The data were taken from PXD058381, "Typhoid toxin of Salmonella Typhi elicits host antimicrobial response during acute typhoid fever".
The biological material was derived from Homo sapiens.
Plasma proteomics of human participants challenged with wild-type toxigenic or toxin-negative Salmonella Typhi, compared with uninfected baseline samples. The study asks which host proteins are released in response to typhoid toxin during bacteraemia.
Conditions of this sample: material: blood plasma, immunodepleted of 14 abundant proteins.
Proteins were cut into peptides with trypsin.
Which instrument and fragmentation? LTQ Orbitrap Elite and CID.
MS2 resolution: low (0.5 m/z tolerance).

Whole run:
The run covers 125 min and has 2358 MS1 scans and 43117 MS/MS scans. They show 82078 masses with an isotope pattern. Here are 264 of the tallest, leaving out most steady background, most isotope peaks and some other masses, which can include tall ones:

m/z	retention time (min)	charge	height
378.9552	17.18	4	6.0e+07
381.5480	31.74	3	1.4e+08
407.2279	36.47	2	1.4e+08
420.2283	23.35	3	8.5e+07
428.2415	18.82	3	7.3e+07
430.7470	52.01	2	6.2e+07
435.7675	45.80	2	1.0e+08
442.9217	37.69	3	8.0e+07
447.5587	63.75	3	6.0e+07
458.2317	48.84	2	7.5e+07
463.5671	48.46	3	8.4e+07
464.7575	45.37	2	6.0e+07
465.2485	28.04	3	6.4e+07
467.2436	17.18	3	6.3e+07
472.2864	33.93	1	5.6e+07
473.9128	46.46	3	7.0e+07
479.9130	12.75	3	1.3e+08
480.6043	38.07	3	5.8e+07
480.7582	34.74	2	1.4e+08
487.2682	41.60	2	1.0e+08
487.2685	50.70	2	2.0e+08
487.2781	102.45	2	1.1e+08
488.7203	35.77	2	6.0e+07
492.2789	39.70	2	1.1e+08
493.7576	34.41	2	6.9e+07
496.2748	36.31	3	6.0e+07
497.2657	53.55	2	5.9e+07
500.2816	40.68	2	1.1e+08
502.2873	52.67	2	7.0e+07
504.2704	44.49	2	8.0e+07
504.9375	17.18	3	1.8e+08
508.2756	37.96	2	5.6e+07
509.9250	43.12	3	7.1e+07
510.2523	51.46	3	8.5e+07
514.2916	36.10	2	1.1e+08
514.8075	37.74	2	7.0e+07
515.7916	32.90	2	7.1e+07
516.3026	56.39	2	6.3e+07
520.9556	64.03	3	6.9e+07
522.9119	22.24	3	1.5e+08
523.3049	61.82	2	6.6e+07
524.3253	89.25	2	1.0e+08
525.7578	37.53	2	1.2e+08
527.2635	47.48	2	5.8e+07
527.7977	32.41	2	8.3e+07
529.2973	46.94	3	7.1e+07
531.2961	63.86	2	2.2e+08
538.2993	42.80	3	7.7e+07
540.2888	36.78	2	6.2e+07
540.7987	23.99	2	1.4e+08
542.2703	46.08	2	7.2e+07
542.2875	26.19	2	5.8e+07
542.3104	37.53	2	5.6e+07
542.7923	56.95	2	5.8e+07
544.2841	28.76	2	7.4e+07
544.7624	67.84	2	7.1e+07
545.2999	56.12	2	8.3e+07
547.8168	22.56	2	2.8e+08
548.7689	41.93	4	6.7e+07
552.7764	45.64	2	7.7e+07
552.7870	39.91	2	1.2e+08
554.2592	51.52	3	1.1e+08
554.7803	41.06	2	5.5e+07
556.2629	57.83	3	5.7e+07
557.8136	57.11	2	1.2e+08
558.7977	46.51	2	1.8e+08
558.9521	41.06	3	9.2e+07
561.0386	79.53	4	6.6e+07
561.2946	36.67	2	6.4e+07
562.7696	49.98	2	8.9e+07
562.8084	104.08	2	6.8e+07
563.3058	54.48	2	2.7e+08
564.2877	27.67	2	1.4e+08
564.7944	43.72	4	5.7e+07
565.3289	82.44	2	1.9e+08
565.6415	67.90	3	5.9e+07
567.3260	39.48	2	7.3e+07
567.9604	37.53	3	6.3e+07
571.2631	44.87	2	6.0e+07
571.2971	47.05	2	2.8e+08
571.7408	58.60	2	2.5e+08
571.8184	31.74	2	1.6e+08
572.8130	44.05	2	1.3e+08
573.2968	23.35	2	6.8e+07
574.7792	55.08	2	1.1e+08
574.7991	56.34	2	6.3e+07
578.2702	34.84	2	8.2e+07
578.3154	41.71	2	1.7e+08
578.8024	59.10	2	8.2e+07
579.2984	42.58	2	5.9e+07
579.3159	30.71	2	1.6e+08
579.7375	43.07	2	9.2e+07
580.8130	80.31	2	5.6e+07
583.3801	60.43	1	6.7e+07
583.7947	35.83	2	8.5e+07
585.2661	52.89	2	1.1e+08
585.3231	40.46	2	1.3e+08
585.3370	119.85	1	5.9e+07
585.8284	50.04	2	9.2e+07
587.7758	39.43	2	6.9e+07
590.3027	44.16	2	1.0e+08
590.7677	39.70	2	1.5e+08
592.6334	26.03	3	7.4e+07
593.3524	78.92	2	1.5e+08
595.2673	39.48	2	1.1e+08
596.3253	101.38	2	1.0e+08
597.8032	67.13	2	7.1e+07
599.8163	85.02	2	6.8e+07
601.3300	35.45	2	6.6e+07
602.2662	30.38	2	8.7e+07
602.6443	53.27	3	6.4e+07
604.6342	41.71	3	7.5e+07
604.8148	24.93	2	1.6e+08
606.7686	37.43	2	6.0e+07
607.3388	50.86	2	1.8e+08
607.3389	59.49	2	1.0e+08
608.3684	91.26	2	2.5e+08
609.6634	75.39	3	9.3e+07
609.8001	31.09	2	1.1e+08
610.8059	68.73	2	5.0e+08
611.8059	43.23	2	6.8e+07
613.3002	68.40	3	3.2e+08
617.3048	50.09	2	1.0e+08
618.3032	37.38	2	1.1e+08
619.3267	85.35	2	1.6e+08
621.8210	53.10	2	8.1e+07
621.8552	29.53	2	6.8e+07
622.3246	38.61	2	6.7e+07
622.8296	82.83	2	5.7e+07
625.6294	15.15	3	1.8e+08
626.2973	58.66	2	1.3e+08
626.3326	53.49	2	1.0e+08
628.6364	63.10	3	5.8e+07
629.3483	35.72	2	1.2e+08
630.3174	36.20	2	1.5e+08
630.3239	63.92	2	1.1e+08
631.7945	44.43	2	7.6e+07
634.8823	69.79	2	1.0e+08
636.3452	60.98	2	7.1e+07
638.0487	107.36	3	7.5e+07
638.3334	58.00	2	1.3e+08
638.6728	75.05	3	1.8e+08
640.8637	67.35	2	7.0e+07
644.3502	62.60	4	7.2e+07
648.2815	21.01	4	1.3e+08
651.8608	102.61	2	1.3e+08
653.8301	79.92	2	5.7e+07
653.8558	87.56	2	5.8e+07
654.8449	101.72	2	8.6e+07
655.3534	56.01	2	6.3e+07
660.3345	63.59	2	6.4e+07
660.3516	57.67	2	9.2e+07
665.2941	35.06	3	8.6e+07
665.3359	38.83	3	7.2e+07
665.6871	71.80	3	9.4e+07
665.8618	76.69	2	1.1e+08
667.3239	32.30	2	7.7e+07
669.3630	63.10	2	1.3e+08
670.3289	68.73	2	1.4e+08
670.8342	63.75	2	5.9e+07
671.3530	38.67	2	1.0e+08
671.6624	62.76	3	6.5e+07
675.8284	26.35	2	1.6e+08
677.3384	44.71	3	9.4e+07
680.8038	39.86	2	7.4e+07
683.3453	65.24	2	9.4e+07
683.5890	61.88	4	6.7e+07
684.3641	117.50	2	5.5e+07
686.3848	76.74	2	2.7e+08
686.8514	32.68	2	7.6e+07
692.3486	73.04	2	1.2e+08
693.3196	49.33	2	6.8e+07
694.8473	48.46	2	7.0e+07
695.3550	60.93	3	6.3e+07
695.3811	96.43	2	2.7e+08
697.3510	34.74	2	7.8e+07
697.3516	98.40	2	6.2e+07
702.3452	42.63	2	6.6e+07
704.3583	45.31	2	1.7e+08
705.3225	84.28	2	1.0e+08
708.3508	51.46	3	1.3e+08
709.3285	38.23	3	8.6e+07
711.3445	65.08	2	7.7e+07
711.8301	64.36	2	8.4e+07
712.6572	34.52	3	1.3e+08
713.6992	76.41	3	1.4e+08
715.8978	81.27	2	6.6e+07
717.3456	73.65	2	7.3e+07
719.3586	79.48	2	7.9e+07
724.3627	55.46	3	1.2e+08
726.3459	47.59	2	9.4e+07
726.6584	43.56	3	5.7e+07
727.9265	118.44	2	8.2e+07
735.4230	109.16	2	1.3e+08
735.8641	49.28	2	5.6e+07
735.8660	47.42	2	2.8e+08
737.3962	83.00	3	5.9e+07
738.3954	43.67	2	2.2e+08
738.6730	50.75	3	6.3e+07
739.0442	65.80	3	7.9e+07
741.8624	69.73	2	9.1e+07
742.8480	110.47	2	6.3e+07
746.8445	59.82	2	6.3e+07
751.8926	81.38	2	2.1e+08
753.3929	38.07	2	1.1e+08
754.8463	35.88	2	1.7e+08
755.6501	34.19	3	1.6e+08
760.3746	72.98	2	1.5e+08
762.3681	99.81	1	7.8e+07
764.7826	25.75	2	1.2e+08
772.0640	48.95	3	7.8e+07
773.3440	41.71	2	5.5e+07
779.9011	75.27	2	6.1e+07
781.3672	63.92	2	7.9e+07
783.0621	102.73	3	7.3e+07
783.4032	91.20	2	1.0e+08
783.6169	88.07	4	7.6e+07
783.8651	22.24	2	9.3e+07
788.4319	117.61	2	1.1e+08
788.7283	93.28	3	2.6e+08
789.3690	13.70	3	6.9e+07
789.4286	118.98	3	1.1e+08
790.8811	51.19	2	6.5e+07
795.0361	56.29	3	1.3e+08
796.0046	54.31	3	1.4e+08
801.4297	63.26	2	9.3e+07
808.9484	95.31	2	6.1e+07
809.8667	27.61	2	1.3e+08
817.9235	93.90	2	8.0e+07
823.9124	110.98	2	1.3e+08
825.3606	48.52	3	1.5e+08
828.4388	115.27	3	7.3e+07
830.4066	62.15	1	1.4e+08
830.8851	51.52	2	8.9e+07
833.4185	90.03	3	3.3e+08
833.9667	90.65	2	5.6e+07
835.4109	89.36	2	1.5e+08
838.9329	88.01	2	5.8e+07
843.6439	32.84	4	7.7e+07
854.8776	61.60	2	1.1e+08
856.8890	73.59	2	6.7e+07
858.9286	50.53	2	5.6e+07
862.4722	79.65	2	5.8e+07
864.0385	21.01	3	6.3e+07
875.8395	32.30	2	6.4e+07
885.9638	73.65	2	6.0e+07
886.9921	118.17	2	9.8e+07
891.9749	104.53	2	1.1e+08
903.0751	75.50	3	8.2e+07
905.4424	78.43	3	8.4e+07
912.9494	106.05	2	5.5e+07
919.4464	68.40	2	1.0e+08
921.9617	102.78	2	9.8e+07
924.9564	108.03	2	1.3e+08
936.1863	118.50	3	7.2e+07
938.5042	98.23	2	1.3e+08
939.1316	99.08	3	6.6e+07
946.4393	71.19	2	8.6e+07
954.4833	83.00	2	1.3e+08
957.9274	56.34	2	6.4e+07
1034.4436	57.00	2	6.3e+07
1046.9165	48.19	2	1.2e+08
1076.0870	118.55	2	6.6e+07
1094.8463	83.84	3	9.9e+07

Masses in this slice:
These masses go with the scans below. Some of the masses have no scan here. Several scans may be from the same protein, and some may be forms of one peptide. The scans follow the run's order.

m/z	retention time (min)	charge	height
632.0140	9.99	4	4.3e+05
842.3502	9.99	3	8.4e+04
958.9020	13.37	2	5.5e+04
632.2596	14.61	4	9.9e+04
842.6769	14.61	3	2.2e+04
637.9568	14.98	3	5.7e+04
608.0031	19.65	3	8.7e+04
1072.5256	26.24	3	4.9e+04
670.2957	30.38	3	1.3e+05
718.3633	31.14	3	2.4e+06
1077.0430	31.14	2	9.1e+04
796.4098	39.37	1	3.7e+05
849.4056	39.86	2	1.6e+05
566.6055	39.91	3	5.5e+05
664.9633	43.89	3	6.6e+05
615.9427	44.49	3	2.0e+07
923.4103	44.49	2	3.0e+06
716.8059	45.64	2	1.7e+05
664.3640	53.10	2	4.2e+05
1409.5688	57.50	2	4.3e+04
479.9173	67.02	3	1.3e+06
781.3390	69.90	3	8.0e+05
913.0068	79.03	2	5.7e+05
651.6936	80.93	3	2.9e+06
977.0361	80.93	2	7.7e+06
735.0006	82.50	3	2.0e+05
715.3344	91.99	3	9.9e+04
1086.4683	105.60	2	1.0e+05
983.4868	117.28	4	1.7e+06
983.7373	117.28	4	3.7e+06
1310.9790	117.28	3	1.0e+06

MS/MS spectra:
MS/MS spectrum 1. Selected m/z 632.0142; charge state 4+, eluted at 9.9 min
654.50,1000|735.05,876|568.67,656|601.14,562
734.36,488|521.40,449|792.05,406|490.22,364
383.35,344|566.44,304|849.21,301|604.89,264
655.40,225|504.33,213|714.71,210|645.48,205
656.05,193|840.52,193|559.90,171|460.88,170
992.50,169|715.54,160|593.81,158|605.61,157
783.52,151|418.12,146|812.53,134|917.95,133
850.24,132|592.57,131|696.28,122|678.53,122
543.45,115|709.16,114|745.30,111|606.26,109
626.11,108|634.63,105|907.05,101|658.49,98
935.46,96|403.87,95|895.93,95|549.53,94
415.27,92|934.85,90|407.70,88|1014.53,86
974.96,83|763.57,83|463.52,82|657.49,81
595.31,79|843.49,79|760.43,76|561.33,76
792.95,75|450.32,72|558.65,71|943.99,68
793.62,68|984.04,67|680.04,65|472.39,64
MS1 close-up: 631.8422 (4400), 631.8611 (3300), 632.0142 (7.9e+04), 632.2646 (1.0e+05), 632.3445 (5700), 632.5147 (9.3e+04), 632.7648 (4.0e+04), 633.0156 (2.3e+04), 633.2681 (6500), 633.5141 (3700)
Match: RLLC[+57.0215]NGDNDC[+57.0215]GDQSDEANC[+57.0215]RR
Estimated confidence: near certain, 99%
Source protein: Complement component C8 beta chain (C8B, P07358)
Fragment ions:
  605.61 y4
  568.67 y9 2+
  626.11 y10 2+
  654.50 y11 2+
  734.36 y12 2+
  490.22 y12 3+
  792.05 y13 2+
  849.21 y14 2+
  566.44 y14 3+
  383.35 b3
  543.45 b4
  657.49 b5
  714.71 b6
  472.39 b8 2+
  658.49 y5-H2O
  812.53 b7-NH3
  601.14 b10-H2O 2+

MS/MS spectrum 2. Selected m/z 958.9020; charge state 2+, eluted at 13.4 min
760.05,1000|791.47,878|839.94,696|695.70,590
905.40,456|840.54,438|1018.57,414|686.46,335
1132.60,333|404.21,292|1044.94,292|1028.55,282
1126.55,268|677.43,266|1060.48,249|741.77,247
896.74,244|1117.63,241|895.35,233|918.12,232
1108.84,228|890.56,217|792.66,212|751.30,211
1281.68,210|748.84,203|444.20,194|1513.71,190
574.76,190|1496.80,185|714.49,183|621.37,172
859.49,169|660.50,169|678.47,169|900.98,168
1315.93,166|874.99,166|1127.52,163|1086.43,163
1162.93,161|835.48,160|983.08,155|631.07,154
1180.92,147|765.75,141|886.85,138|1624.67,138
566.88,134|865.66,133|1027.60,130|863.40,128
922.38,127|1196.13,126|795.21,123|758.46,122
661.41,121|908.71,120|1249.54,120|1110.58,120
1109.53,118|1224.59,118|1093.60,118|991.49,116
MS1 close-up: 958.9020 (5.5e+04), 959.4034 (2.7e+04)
Match: SC[+47.9847]C[+57.0215]EEQNKVNC[+57.0215]LQTR
Estimated confidence: very likely, 90%
Source protein: Afamin (AFM, P43652)
Fragment ions:
  404.21 y3
  677.43 y5
  791.47 y6
  890.56 y7
  1018.57 y8
  1132.60 y9
  566.88 y9 2+
  631.07 y10 2+
  695.70 y11 2+
  760.05 y12 2+
  839.94 y13 2+
  1126.55 b9
  1513.71 b12
  686.46 y11-H2O 2+
  1109.53 b9-NH3
  1624.67 b13-NH3
  792.66 y6 iso1
  1127.52 b9 iso1

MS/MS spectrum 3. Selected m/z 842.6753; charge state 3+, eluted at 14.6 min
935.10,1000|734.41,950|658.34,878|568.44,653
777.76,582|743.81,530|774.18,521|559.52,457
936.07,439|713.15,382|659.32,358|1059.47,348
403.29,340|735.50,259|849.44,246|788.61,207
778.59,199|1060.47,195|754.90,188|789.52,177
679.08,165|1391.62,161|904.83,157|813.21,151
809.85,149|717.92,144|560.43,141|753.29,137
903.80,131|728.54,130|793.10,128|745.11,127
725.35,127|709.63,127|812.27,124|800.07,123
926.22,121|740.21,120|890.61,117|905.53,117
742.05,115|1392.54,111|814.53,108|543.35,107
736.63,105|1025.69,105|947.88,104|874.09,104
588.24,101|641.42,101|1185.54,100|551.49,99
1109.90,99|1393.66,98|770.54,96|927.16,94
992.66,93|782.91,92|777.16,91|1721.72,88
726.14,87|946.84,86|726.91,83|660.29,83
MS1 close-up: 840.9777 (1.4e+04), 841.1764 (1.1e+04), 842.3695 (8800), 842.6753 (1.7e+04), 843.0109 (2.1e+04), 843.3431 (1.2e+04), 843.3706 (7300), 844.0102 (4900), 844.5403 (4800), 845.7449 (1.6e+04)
Compared with scan 1, the neutral mass is about 0.98 Da heavier. Shared peaks include scan 1's b4, y9 2+ and y12 2+.
Match: RLLC[+57.0215]N[+0.9840]GDNDC[+57.0215]GDQSDEANC[+57.0215]RR
Estimated confidence: very likely, 85%
Alternatives: RLLC[+57.0215]NGDN[+0.9840]DC[+57.0215]GDQSDEANC[+57.0215]RR, long shot, 5%
Source protein: Complement component C8 beta chain (C8B, P07358)
Fragment ions (first sequence):
  403.29 y6 2+
  568.44 y9 2+
  734.41 y12 2+
  935.10 y16 2+
  992.66 y17 2+
  753.29 y19 3+
  1185.54 y20 2+
  543.35 b4
  658.34 b5
  1059.47 b9
  1391.62 b12
  1721.72 b15
  588.24 y4-NH3
  725.35 y12-H2O 2+
  782.91 y13-H2O 2+
  659.32 b5 iso1
  1060.47 b9 iso1
  1392.54 b12 iso1

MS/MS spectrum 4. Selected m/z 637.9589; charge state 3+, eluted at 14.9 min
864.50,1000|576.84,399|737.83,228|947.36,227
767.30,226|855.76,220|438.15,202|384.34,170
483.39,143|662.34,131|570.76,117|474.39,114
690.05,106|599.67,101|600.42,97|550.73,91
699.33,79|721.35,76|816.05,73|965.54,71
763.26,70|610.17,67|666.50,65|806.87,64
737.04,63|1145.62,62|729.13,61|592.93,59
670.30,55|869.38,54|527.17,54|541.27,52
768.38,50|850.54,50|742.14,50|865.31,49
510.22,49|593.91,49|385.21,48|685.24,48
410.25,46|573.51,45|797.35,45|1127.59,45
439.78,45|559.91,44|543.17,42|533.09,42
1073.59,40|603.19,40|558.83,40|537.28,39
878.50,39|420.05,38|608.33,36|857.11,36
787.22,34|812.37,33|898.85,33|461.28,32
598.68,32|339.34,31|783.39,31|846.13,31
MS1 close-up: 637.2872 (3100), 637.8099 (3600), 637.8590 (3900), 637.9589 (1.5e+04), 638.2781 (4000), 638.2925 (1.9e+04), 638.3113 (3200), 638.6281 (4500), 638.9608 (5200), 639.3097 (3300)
Match: SPPGVC[+47.9847]SRDPTPEQTHR
Estimated confidence: very likely, 90%
Source protein: Alpha-2-antiplasmin (SERPINF2, P08697)
Fragment ions:
  541.27 y4
  670.30 y5
  767.30 y6
  384.34 y6 2+
  965.54 y8
  483.39 y8 2+
  662.34 y11 2+
  737.83 y12 2+
  816.05 y14 2+
  864.50 y15 2+
  576.84 y15 3+
  438.15 b5
  947.36 b9
  869.38 b16 2+
  570.76 y15-H2O 3+
  474.39 b9 2+ or y8-H2O 2+
  855.76 y15-H2O 2+ or y15-NH3 2+
  768.38 y6 iso1

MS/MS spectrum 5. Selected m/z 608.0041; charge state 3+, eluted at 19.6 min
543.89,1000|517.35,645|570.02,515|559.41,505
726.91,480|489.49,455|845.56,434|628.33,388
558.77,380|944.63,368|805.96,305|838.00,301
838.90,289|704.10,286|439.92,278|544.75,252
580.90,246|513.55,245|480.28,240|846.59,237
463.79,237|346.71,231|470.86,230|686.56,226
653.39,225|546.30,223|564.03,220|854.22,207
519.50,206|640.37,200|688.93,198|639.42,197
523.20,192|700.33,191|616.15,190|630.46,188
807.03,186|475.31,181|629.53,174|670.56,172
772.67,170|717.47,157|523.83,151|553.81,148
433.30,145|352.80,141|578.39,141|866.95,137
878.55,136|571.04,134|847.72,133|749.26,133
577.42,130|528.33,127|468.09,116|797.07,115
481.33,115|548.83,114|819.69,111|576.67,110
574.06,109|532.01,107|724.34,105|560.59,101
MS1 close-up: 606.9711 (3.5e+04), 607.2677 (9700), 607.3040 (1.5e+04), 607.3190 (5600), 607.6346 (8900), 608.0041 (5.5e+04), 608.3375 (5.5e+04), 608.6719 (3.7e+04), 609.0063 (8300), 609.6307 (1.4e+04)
Match: KRVEDLHVGATVAPSSR
Estimated confidence: near certain, 99%
Source protein: Plasma serine protease inhibitor (SERPINA5, P05154)
Fragment ions:
  517.35 y5
  717.47 y7
  845.56 y9
  944.63 y10
  628.33 b5
  878.55 b7
  439.92 b7 2+
  489.49 b8 2+
  653.39 b12 2+
  688.93 b13 2+
  629.53 b5 iso1
  846.59 y9 iso1

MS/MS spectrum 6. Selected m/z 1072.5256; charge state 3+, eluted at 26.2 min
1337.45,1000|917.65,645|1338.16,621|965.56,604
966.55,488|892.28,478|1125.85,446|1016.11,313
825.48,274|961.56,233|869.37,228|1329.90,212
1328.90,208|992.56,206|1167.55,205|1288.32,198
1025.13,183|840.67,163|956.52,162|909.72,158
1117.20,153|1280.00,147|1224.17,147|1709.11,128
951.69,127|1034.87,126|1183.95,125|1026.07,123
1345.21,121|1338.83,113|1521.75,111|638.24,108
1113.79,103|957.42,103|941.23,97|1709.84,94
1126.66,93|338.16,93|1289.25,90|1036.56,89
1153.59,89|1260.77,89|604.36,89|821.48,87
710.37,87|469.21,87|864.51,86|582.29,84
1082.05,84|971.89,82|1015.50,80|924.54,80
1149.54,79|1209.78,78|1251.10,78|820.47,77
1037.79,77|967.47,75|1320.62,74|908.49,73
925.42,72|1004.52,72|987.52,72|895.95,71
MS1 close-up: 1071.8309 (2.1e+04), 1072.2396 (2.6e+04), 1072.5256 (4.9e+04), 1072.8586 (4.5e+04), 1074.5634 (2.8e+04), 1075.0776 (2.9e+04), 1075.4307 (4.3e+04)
Match: LGNQEPGGQTALKSPPGVC[+57.0215]SRDPTPEQTHR as its M+1 isotope
Estimated confidence: toss-up, 55%
Alternatives: LGNQEPGGQ[+0.9840]TALKSPPGVC[+57.0215]SRDPTPEQTHR, long shot, 15%; LGN[+0.9840]QEPGGQTALKSPPGVC[+57.0215]SRDPTPEQTHR, long shot, 10%; anything else, long shot, 20%
Source protein: Alpha-2-antiplasmin (SERPINF2, P08697), if the peptide is right
Fragment ions (first sequence):
  965.56 y8
  820.47 y14 2+
  869.37 y15 2+
  917.65 y16 2+
  1025.13 y18 2+
  1167.55 y21 2+
  821.48 y22 3+
  840.67 y23 3+
  1337.45 y25 2+
  1015.50 y28 3+
  1034.87 y29 3+
  1125.85 b22 2+
  892.28 b26 3+
  908.49 y16-H2O 2+
  1251.10 y23-H2O 2+
  864.51 b9-NH3
  1036.56 b11-NH3
  1149.54 b12-NH3

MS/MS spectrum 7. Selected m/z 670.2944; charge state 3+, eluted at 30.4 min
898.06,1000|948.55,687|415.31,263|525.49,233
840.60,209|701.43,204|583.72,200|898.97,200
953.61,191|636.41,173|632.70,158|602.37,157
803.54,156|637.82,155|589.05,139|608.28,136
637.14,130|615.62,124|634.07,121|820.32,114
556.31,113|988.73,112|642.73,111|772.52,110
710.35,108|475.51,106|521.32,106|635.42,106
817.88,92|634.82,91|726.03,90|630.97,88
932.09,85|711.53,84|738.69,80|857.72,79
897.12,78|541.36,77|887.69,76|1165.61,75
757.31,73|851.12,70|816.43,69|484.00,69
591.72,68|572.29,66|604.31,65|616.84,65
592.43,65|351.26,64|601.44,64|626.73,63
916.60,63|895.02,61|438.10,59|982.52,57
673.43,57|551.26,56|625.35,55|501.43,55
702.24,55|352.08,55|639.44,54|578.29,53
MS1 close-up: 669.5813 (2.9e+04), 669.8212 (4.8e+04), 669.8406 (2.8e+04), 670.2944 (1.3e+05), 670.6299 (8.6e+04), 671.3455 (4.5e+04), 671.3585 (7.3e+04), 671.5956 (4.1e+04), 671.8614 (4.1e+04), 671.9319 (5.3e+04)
Match: ITDNM[+15.9949]FC[+47.9847]AGYKPDEGKR
Estimated confidence: very likely, 85%
Alternatives: anything else, long shot, 15%
Source protein: Prothrombin (F2, P00734)
Fragment ions:
  604.31 y5
  701.43 y6
  415.31 y7 2+
  525.49 y9 2+
  636.41 y11 2+
  840.60 y14 2+
  898.06 y15 2+
  948.55 y16 2+
  702.24 y6 iso1

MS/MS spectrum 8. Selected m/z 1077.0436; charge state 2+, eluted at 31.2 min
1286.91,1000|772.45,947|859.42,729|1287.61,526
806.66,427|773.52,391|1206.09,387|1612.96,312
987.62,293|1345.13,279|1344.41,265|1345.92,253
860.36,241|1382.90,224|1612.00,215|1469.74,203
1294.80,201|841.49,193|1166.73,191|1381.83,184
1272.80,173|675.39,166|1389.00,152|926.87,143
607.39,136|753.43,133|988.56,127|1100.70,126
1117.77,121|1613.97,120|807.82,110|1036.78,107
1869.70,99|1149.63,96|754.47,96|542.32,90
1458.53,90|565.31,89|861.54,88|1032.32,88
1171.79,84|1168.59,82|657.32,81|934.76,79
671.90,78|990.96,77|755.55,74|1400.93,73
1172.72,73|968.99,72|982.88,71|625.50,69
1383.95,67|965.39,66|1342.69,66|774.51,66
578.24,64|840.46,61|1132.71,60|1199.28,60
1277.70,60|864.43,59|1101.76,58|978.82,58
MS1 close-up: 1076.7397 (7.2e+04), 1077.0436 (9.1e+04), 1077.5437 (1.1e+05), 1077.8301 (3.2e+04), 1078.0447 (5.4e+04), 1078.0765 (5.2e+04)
Match: LGNQEPGGQTALKSPPGVC[+57.0215]SR
Estimated confidence: near certain, 99%
Source protein: Alpha-2-antiplasmin (SERPINF2, P08697)
Fragment ions:
  578.24 y5
  675.39 y6
  772.45 y7
  859.42 y8
  987.62 y9
  1100.70 y10
  1171.79 y11
  1272.80 y12
  1400.93 y13
  1612.00 y16
  806.66 y16 2+
  542.32 b5
  753.43 b8
  1166.73 b12
  1294.80 b13
  1381.83 b14
  657.32 y6-H2O
  841.49 y8-H2O
  1382.90 y13-H2O
  864.43 b9-NH3
  1149.63 b12-NH3
  1277.70 b13-NH3
  773.52 y7 iso1
  860.36 y8 iso1
  988.56 y9 iso1
  1101.76 y10 iso1
  1172.72 y11 iso1
  1383.95 y13-H2O iso1

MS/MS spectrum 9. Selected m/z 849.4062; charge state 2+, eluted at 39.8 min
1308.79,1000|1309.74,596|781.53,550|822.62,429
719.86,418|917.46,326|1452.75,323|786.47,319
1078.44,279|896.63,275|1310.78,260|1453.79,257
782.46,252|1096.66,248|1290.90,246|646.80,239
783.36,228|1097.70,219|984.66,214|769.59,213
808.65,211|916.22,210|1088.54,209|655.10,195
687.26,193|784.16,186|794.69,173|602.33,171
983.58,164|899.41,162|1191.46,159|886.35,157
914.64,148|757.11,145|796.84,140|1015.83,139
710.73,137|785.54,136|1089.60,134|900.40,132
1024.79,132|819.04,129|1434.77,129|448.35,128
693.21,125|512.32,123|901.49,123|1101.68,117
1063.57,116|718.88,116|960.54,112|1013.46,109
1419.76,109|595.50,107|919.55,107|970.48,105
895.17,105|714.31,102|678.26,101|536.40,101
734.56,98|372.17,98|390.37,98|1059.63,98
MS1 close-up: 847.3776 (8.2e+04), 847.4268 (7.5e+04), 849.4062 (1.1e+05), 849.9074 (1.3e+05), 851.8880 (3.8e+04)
Match: C[+57.0215]TKPDLSN[+0.9840]GYISDVK
Estimated confidence: near certain, 98%
Source protein: Coagulation factor XIII B chain (F13B, P05160)
Fragment ions:
  448.35 y4
  781.53 y7
  896.63 y8
  983.58 y9
  1096.66 y10
  1308.79 y12
  655.10 y12 2+
  769.59 y14 2+
  390.37 b3
  602.33 b5
  917.46 b8
  1452.75 b13
  1419.76 y13-NH3
  785.54 b7-NH3
  899.41 b8-H2O
  1434.77 b13-H2O
  782.46 y7 iso1
  1097.70 y10 iso1
  1309.74 y12 iso1
  1453.79 b13 iso1

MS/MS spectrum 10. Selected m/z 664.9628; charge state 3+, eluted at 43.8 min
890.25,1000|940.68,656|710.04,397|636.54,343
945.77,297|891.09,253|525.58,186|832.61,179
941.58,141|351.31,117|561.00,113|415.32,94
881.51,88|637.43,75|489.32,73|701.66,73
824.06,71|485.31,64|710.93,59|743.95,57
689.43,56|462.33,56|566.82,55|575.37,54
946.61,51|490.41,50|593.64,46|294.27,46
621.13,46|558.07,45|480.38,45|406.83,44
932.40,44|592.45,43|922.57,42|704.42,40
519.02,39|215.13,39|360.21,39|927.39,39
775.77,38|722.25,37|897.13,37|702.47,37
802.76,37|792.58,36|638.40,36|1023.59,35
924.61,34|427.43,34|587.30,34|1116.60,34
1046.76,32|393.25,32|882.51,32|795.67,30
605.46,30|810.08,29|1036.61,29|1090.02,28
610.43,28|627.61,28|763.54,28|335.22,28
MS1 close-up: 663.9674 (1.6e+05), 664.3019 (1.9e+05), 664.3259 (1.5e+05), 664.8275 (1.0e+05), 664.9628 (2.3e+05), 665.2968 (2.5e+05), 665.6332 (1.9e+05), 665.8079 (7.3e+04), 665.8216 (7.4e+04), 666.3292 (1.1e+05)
Against scan 7, this peptide measures about 15.99 Da lighter. Shared peaks include that scan's y7 2+, y9 2+ and y11 2+. Shifted by that mass, divided by the ion's charge: that scan's y14 2+ to 832.61, y15 2+ to 890.25, y16 2+ to 940.68.
Match: ITDNMFC[+47.9847]AGYKPDEGKR
Estimated confidence: very likely, 90%
Source protein: Prothrombin (F2, P00734)
Fragment ions:
  360.21 y3
  489.32 y4
  351.31 y6 2+
  415.32 y7 2+
  525.58 y9 2+
  561.00 y10 2+
  636.54 y11 2+
  710.04 y12 2+
  832.61 y14 2+
  890.25 y15 2+
  940.68 y16 2+
  215.13 b2
  575.37 b5
  704.42 b6-H2O

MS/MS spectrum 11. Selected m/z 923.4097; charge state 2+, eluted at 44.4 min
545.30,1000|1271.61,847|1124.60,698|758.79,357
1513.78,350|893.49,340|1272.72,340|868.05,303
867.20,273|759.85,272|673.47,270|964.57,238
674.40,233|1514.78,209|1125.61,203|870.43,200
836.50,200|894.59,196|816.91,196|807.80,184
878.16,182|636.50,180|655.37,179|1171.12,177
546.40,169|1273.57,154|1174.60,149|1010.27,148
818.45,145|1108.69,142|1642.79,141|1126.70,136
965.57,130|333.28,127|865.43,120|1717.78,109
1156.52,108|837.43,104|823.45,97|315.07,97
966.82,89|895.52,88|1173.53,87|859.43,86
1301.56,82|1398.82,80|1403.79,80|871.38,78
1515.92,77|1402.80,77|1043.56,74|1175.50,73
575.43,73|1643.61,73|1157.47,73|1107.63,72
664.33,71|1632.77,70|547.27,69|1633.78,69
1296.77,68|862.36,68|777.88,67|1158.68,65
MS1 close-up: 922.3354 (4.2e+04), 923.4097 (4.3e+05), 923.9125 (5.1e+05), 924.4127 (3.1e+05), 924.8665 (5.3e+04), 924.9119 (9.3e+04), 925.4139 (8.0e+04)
Relative to scan 10, this peptide measures about 147.06 Da lighter. Recurring here: scan 10's b5. Shifted by that mass, divided by the ion's charge: that scan's y12 2+ to 636.50 (y11 2+ here), y14 2+ to 758.79 (y13 2+ here), y16 2+ to 867.20 (y15 2+ here).
Match: ITDNMFC[+57.0215]AGYKPDEGK
Estimated confidence: near certain, 99%
Source protein: Prothrombin (F2, P00734)
Fragment ions:
  333.28 y3
  545.30 y5
  673.47 y6
  836.50 y7
  893.49 y8
  964.57 y9
  1124.60 y10
  1271.61 y11
  636.50 y11 2+
  1402.80 y12
  758.79 y13 2+
  867.20 y15 2+
  575.43 b5
  1173.53 b10
  1301.56 b11
  1398.82 b12
  1513.78 b13
  1642.79 b14
  655.37 y6-H2O
  818.45 y7-H2O
  1107.63 y10-NH3
  865.43 b7-NH3
  1156.52 b10-NH3
  546.40 y5 iso1
  837.43 y7 iso1
  894.59 y8 iso1
  965.57 y9 iso1
  1125.61 y10 iso1
  1157.47 b10-NH3 iso1
  1272.72 y11 iso1
  1403.79 y12 iso1
  1514.78 b13 iso1
  1643.61 b14 iso1

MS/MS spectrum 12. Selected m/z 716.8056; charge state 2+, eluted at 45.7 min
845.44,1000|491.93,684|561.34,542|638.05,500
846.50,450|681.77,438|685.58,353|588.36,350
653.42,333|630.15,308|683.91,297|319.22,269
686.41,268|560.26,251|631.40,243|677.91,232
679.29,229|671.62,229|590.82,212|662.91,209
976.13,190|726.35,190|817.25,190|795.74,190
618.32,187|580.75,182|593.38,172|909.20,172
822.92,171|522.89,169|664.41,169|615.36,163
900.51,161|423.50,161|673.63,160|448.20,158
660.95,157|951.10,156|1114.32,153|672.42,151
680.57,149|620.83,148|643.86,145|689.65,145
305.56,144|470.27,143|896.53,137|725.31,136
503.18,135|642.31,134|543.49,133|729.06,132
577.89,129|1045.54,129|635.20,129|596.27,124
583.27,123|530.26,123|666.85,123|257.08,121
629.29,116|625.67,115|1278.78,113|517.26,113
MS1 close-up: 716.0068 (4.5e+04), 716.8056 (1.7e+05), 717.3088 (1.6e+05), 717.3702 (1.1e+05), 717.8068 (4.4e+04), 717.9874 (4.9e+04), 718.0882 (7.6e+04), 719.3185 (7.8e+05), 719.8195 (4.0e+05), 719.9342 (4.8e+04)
Match: [+27.9949]-C[+57.0215]FDHHFLEGSR
Estimated confidence: likely, 65%
Alternatives: anything else, long shot, 35%
Source protein: Coagulation factor XIII B chain (F13B, P05160), if the peptide is right
Fragment ions:
  319.22 y3
  448.20 y4
  561.34 y5
  845.44 y7
  423.50 y7 2+
  491.93 y8 2+
  588.36 b4
  725.31 b5
  1114.32 b8
  630.15 b10 2+
  560.26 a4
  846.50 y7 iso1

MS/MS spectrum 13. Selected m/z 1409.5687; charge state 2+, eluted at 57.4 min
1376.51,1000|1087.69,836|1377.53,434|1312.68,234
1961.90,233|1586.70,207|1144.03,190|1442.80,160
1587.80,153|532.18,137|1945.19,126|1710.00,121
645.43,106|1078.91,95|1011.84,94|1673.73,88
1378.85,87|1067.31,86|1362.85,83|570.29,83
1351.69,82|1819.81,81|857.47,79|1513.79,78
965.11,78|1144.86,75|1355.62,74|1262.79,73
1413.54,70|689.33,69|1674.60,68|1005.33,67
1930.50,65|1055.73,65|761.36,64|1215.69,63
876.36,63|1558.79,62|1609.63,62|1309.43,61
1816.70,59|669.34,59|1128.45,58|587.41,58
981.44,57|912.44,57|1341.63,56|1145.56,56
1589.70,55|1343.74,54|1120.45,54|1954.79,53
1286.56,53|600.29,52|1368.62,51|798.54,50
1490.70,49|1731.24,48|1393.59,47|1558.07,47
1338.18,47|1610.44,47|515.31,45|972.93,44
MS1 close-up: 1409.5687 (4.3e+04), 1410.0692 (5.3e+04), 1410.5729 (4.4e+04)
Match: SC[+57.0215]VNAIPDQC[+57.0215]SPLPC[+57.0215]NEDGYM[+15.9949]SC[+57.0215]K
Estimated confidence: very likely, 90%
Source protein: Vitamin K-dependent protein S (PROS1, P07225)
Fragment ions:
  761.36 y6
  876.36 y7
  1005.33 y8
  1376.51 y11
  1586.70 y13
  1673.73 y14
  1961.90 y16
  981.44 y16 2+
  1087.69 y18 2+
  1144.03 y19 2+
  532.18 b5
  645.43 b6
  857.47 b8
  1145.56 b10
  1442.80 b13
  1816.70 y15-NH3
  515.31 b5-NH3
  1128.45 b10-NH3
  1215.69 b11-NH3
  1312.68 b12-NH3
  1377.53 y11 iso1
  1587.80 y13 iso1
  1674.60 y14 iso1

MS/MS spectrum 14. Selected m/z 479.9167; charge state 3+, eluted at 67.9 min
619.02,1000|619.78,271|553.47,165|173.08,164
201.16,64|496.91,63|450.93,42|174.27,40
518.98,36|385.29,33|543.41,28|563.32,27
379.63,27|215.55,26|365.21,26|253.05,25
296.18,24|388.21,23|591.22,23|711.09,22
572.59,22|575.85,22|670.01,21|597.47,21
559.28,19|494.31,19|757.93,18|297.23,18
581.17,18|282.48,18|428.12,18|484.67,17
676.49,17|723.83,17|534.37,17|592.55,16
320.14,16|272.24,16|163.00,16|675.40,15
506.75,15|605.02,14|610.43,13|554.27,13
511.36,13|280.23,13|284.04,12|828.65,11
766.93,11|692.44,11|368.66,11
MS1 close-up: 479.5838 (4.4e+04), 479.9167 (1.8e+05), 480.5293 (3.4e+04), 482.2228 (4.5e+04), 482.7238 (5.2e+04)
Match: no confident match

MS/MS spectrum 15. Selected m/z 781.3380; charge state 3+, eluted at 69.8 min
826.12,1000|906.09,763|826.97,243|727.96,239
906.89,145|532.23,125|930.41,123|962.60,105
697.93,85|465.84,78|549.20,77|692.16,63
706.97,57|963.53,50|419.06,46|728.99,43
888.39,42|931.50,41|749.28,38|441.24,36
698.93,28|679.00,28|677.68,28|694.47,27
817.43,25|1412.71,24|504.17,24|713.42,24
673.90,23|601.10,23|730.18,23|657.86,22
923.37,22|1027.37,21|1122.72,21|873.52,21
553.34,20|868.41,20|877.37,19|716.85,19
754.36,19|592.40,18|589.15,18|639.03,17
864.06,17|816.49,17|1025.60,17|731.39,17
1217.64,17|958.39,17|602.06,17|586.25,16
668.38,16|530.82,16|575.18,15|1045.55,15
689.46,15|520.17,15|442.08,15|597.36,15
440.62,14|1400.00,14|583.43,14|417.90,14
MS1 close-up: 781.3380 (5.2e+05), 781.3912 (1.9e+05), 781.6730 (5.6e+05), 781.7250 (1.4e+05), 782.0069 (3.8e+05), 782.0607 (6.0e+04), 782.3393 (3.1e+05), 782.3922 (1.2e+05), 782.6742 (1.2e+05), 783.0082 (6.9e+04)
Match: C[+39.9949]DC[+57.0215]IC[+57.0215]PVGSQGLAC[+57.0215]EVSYRK
Estimated confidence: toss-up, 40%
Alternatives: anything else, toss-up, 60%
Source protein: Complement component C8 beta chain (C8B, P07358), if the peptide is right
Fragment ions:
  553.34 y4
  727.96 y13 2+
  826.12 y15 2+
  906.09 y16 2+
  962.60 y17 2+
  419.06 b3
  532.23 b4
  692.16 b5
  888.39 b7
  923.37 y7-H2O
  504.17 a4

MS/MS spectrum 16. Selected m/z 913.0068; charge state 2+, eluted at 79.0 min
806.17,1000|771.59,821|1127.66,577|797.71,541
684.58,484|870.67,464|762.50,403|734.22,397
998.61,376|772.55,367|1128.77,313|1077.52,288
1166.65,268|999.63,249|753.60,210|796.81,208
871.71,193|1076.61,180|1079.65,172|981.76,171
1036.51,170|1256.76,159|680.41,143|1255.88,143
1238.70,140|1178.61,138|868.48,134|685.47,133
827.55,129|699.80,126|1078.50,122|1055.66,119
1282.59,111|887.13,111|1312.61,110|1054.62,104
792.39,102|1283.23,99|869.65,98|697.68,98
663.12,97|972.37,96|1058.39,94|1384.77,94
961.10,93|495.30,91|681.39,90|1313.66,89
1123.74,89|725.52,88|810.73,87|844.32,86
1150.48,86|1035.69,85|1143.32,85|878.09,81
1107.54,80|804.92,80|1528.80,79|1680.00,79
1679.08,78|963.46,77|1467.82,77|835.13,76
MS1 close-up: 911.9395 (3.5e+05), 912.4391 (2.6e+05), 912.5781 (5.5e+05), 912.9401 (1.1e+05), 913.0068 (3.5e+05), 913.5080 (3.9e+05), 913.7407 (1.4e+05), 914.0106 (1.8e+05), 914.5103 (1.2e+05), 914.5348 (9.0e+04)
Match: LTSGPNQEQVSPLTLLK
Estimated confidence: near certain, 99%
Source protein: Alpha-2-antiplasmin (SERPINF2, P08697)
Fragment ions:
  684.58 y6
  771.59 y7
  870.67 y8
  998.61 y9
  1127.66 y10
  1255.88 y11
  734.22 y13 2+
  762.50 y14 2+
  806.17 y15 2+
  827.55 b8
  1054.62 b10
  1238.70 b12
  1679.08 b16
  680.41 b7-H2O
  1036.51 b10-H2O
  753.60 y7-H2O or y14-H2O 2+
  685.47 y6 iso1
  772.55 y7 iso1
  871.71 y8 iso1
  999.63 y9 iso1
  1128.77 y10 iso1
  1680.00 b16 iso1

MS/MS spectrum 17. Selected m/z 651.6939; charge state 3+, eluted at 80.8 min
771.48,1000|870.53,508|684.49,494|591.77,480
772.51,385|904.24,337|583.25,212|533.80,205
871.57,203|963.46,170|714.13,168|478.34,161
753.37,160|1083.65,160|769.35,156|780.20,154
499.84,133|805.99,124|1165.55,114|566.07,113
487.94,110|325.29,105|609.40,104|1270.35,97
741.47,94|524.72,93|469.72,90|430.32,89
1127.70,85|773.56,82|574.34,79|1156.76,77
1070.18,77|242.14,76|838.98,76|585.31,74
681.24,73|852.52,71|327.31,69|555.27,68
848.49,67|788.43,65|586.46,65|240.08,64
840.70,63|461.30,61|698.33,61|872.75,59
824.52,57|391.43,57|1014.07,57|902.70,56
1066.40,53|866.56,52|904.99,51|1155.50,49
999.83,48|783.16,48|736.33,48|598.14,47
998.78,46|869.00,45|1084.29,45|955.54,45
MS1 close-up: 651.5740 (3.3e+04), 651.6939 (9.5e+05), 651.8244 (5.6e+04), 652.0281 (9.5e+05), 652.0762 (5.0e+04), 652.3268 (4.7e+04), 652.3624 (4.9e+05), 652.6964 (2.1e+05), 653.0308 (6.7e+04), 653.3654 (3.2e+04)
Against scan 16, this peptide measures about 128.06 Da heavier. The peaks in common include that scan's y6, y7, y8, y9, y10 and y15 2+. Moved by the same mass: scan 16's b8 to 955.54 (b9 here).
Match: QLTSGPNQEQVSPLTLLK
Estimated confidence: near certain, 99%
Source protein: Alpha-2-antiplasmin (SERPINF2, P08697)
Fragment ions:
  684.49 y6
  771.48 y7
  870.53 y8
  998.78 y9
  499.84 y9 2+
  1127.70 y10
  805.99 y15 2+
  242.14 b2
  430.32 b4
  698.33 b7
  955.54 b9
  478.34 b9 2+
  1083.65 b10
  591.77 b11 2+
  904.24 b17 2+
  852.52 y8-H2O
  325.29 b3-H2O
  681.24 b7-NH3
  1165.55 b11-NH3
  753.37 y14-H2O 2+ or y7-H2O
  772.51 y7 iso1
  871.57 y8 iso1

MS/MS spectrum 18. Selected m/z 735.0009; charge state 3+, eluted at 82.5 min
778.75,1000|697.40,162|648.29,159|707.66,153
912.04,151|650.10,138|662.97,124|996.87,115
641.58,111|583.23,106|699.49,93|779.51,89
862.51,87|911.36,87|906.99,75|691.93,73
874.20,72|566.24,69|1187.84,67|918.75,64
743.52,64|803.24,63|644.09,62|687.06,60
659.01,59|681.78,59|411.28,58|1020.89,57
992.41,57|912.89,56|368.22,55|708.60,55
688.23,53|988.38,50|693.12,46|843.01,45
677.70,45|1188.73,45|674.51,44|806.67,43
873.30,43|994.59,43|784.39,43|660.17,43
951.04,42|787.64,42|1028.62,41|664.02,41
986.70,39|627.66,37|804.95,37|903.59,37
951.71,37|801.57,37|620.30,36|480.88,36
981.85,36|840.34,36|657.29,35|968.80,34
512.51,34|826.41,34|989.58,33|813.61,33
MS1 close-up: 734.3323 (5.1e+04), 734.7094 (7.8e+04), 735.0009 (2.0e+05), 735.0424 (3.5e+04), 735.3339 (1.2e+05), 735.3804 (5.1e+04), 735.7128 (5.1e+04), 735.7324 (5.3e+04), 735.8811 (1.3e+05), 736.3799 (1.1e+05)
Match: YGFC[+47.9847]EAADQFHVLDEVRR
Estimated confidence: very likely, 90%
Source protein: Complement component C8 gamma chain (C8G, P07360)
Fragment ions:
  650.10 y10 2+
  707.66 y11 2+
  778.75 y13 2+
  843.01 y14 2+
  368.22 b3
  648.29 b5

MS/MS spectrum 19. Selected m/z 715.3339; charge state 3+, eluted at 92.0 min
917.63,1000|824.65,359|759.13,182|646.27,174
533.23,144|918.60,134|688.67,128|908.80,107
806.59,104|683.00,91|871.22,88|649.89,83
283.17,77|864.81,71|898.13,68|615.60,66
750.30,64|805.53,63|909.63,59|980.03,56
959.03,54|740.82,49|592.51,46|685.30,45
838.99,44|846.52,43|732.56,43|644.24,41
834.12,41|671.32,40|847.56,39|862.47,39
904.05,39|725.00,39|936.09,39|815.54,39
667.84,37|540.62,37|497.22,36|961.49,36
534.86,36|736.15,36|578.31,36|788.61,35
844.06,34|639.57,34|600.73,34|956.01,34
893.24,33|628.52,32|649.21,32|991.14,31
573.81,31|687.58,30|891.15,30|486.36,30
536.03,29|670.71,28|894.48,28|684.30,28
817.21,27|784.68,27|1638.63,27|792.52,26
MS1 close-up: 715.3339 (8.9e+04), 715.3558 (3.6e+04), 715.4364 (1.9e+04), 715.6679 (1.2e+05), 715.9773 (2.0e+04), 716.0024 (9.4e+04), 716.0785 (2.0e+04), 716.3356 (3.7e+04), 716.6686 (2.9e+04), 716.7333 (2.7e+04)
Match: YFWMNGDRIDSLLENDR
Estimated confidence: near certain, 99%
Source protein: Clusterin (CLU, P10909)
Fragment ions:
  533.23 y4
  646.27 y5
  846.52 y7
  961.49 y8
  824.65 y14 2+
  917.63 y15 2+
  991.14 y16 2+
  497.22 b3
  592.51 b9 2+
  649.89 b10 2+
  806.59 b13 2+
  871.22 b14 2+
  283.17 a2
  759.13 y13 2+ or y6
  908.80 y15-H2O 2+ or y15-NH3 2+

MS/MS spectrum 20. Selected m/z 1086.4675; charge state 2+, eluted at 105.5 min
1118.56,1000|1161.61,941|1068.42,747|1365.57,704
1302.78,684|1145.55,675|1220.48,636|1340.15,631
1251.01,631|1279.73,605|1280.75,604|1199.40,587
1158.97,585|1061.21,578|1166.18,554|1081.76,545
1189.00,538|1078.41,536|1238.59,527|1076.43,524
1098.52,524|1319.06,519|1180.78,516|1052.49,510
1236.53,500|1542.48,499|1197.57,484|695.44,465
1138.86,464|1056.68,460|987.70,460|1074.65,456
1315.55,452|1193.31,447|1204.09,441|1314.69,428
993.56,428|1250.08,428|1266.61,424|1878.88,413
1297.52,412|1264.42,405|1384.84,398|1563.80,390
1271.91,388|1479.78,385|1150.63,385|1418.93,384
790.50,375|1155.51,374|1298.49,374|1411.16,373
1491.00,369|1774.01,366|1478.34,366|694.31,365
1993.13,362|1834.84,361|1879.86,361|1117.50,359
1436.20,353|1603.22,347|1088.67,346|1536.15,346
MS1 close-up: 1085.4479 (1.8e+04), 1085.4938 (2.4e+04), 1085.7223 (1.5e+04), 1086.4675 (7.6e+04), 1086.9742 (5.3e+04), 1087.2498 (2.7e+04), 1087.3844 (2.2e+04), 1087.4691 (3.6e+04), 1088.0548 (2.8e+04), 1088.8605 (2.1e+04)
Match: [+27.9949]-WYQMGIVSWGEGC[+57.0215]DRDGK
Estimated confidence: long shot, 35%
Alternatives: anything else, likely, 65%
Source protein: Prothrombin (F2, P00734), if the peptide is right
Fragment ions:
  1266.61 y11
  1365.57 y12
  694.31 b5
  1236.53 b10
  993.56 y9 or b8

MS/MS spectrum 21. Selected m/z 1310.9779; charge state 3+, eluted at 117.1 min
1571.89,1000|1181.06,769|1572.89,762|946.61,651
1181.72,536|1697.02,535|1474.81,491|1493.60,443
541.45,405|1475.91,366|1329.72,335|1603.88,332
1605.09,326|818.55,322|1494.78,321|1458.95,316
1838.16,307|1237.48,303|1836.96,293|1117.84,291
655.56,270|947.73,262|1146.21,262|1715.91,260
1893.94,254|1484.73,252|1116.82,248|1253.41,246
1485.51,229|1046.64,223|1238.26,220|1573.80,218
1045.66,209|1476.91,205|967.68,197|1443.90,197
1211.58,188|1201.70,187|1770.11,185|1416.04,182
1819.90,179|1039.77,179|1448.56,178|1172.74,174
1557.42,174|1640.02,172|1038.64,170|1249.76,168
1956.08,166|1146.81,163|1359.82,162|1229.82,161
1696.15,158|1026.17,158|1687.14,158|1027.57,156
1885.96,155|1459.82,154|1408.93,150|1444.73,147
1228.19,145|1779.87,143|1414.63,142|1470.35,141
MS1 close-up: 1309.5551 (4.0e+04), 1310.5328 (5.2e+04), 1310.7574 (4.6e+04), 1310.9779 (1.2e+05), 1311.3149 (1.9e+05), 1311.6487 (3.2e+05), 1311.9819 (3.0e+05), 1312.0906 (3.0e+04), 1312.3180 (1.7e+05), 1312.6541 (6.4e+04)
Match: GGASEHITTLAYQELPTADLMQEWGDAVQYNPAIIK
Estimated confidence: near certain, 99%
Source protein: Complement component C8 beta chain (C8B, P07358)
Fragment ions:
  541.45 y5
  655.56 y6
  818.55 y7
  946.61 y8
  1045.66 y9
  1116.82 y10
  1474.81 y13
  1603.88 y14
  1181.06 y21 2+
  1237.48 y22 2+
  1697.02 y30 2+
  967.68 b10
  1038.64 b11
  1201.70 b12
  1329.72 b13
  1458.95 b14
  1571.89 b15
  1956.08 b19
  1443.90 b27 2+
  1493.60 b28 2+
  1557.42 b29 2+
  1696.15 b31 2+
  1779.87 b33 2+
  1027.57 y9-H2O
  1228.19 y22-H2O 2+
  1026.17 b20-H2O 2+
  947.73 y8 iso1
  1459.82 b14 iso1
  1475.91 y13 iso1
  1572.89 b15 iso1

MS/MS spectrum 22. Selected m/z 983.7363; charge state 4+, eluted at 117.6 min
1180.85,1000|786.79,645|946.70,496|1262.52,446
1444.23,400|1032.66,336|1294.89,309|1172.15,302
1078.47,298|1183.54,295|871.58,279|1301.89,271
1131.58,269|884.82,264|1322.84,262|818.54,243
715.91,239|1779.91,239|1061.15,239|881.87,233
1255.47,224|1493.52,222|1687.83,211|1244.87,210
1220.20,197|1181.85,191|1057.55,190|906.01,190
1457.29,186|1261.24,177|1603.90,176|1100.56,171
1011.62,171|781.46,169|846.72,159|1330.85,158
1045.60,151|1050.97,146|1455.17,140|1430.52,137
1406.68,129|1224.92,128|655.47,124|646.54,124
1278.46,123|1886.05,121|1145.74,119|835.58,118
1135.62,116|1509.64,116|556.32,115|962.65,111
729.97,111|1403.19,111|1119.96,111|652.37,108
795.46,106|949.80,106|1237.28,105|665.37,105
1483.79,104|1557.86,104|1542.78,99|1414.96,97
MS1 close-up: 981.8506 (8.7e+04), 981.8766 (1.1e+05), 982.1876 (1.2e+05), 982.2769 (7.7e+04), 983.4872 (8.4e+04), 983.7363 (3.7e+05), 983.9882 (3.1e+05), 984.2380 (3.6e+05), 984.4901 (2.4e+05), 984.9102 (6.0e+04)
Match: GGASEHITTLAYQELPTADLMQEWGDAVQYNPAIIK as its M+1 isotope
Estimated confidence: very likely, 85%
Alternatives: anything else, long shot, 15%
Source protein: Complement component C8 beta chain (C8B, P07358)
Fragment ions:
  655.47 y6
  818.54 y7
  946.70 y8
  1045.60 y9
  1603.90 y14
  1180.85 y21 2+
  1237.28 y22 2+
  1301.89 y23 2+
  652.37 b7
  665.37 b13 2+
  729.97 b14 2+
  786.79 b15 2+
  1100.56 b21 2+
  1493.52 b28 2+
  1779.91 b33 2+
  1183.54 b12-H2O

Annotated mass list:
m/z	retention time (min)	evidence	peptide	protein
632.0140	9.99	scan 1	RLLC[+57.0215]NGDNDC[+57.0215]GDQSDEANC[+57.0215]RR	C8B
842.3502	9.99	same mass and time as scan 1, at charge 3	RLLC[+57.0215]NGDNDC[+57.0215]GDQSDEANC[+57.0215]RR	C8B
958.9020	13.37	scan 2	SC[+47.9847]C[+57.0215]EEQNKVNC[+57.0215]LQTR	AFM
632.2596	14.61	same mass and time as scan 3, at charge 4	RLLC[+57.0215]N[+0.9840]GDNDC[+57.0215]GDQSDEANC[+57.0215]RR (site uncertain)	C8B
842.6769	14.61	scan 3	RLLC[+57.0215]N[+0.9840]GDNDC[+57.0215]GDQSDEANC[+57.0215]RR (site uncertain)	C8B
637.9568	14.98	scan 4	SPPGVC[+47.9847]SRDPTPEQTHR	SERPINF2
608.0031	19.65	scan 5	KRVEDLHVGATVAPSSR	SERPINA5
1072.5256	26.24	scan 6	LGNQEPGGQTALKSPPGVC[+57.0215]SRDPTPEQTHR as its M+1 isotope (uncertain)	SERPINF2, if the peptide is right
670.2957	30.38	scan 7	ITDNM[+15.9949]FC[+47.9847]AGYKPDEGKR	F2
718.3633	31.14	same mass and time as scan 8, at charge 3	LGNQEPGGQTALKSPPGVC[+57.0215]SR	SERPINF2
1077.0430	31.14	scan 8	LGNQEPGGQTALKSPPGVC[+57.0215]SR	SERPINF2
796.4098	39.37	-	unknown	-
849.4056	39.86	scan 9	C[+57.0215]TKPDLSN[+0.9840]GYISDVK	F13B
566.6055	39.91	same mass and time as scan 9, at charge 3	C[+57.0215]TKPDLSN[+0.9840]GYISDVK	F13B
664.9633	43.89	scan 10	ITDNMFC[+47.9847]AGYKPDEGKR	F2
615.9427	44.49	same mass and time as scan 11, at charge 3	ITDNMFC[+57.0215]AGYKPDEGK	F2
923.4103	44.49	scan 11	ITDNMFC[+57.0215]AGYKPDEGK	F2
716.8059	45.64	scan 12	[+27.9949]-C[+57.0215]FDHHFLEGSR (uncertain)	F13B, if the peptide is right
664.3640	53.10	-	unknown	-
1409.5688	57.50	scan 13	SC[+57.0215]VNAIPDQC[+57.0215]SPLPC[+57.0215]NEDGYM[+15.9949]SC[+57.0215]K	PROS1
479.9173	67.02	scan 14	unknown	-
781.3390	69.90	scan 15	C[+39.9949]DC[+57.0215]IC[+57.0215]PVGSQGLAC[+57.0215]EVSYRK (only a guess)	C8B, if the peptide is right
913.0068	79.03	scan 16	LTSGPNQEQVSPLTLLK	SERPINF2
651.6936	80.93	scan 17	QLTSGPNQEQVSPLTLLK	SERPINF2
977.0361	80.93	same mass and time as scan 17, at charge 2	QLTSGPNQEQVSPLTLLK	SERPINF2
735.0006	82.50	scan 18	YGFC[+47.9847]EAADQFHVLDEVRR	C8G
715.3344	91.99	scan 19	YFWMNGDRIDSLLENDR	CLU
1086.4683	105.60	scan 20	[+27.9949]-WYQMGIVSWGEGC[+57.0215]DRDGK (only a guess)	F2, if the peptide is right
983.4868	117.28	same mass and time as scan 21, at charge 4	GGASEHITTLAYQELPTADLMQEWGDAVQYNPAIIK	C8B
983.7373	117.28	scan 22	GGASEHITTLAYQELPTADLMQEWGDAVQYNPAIIK as its M+1 isotope	C8B
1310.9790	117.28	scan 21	GGASEHITTLAYQELPTADLMQEWGDAVQYNPAIIK	C8B

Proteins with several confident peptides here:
- Scans 1, 3, 21 and 22: 2 peptides of Complement component C8 beta chain (C8B, P07358). These scans cover residues 137-157 and 429-464 of its 591 residues. Scan 15 may belong here too.
- Scans 4, 8, 16 and 17: 4 peptides of Alpha-2-antiplasmin (SERPINF2, P08697). These scans cover residues 34-81 of its 491 residues. Scan 6 may belong here too.
- Scans 7, 10 and 11: 2 peptides of Prothrombin (F2, P00734). These scans cover residues 544-560 of its 622 residues. Scan 20 may belong here too.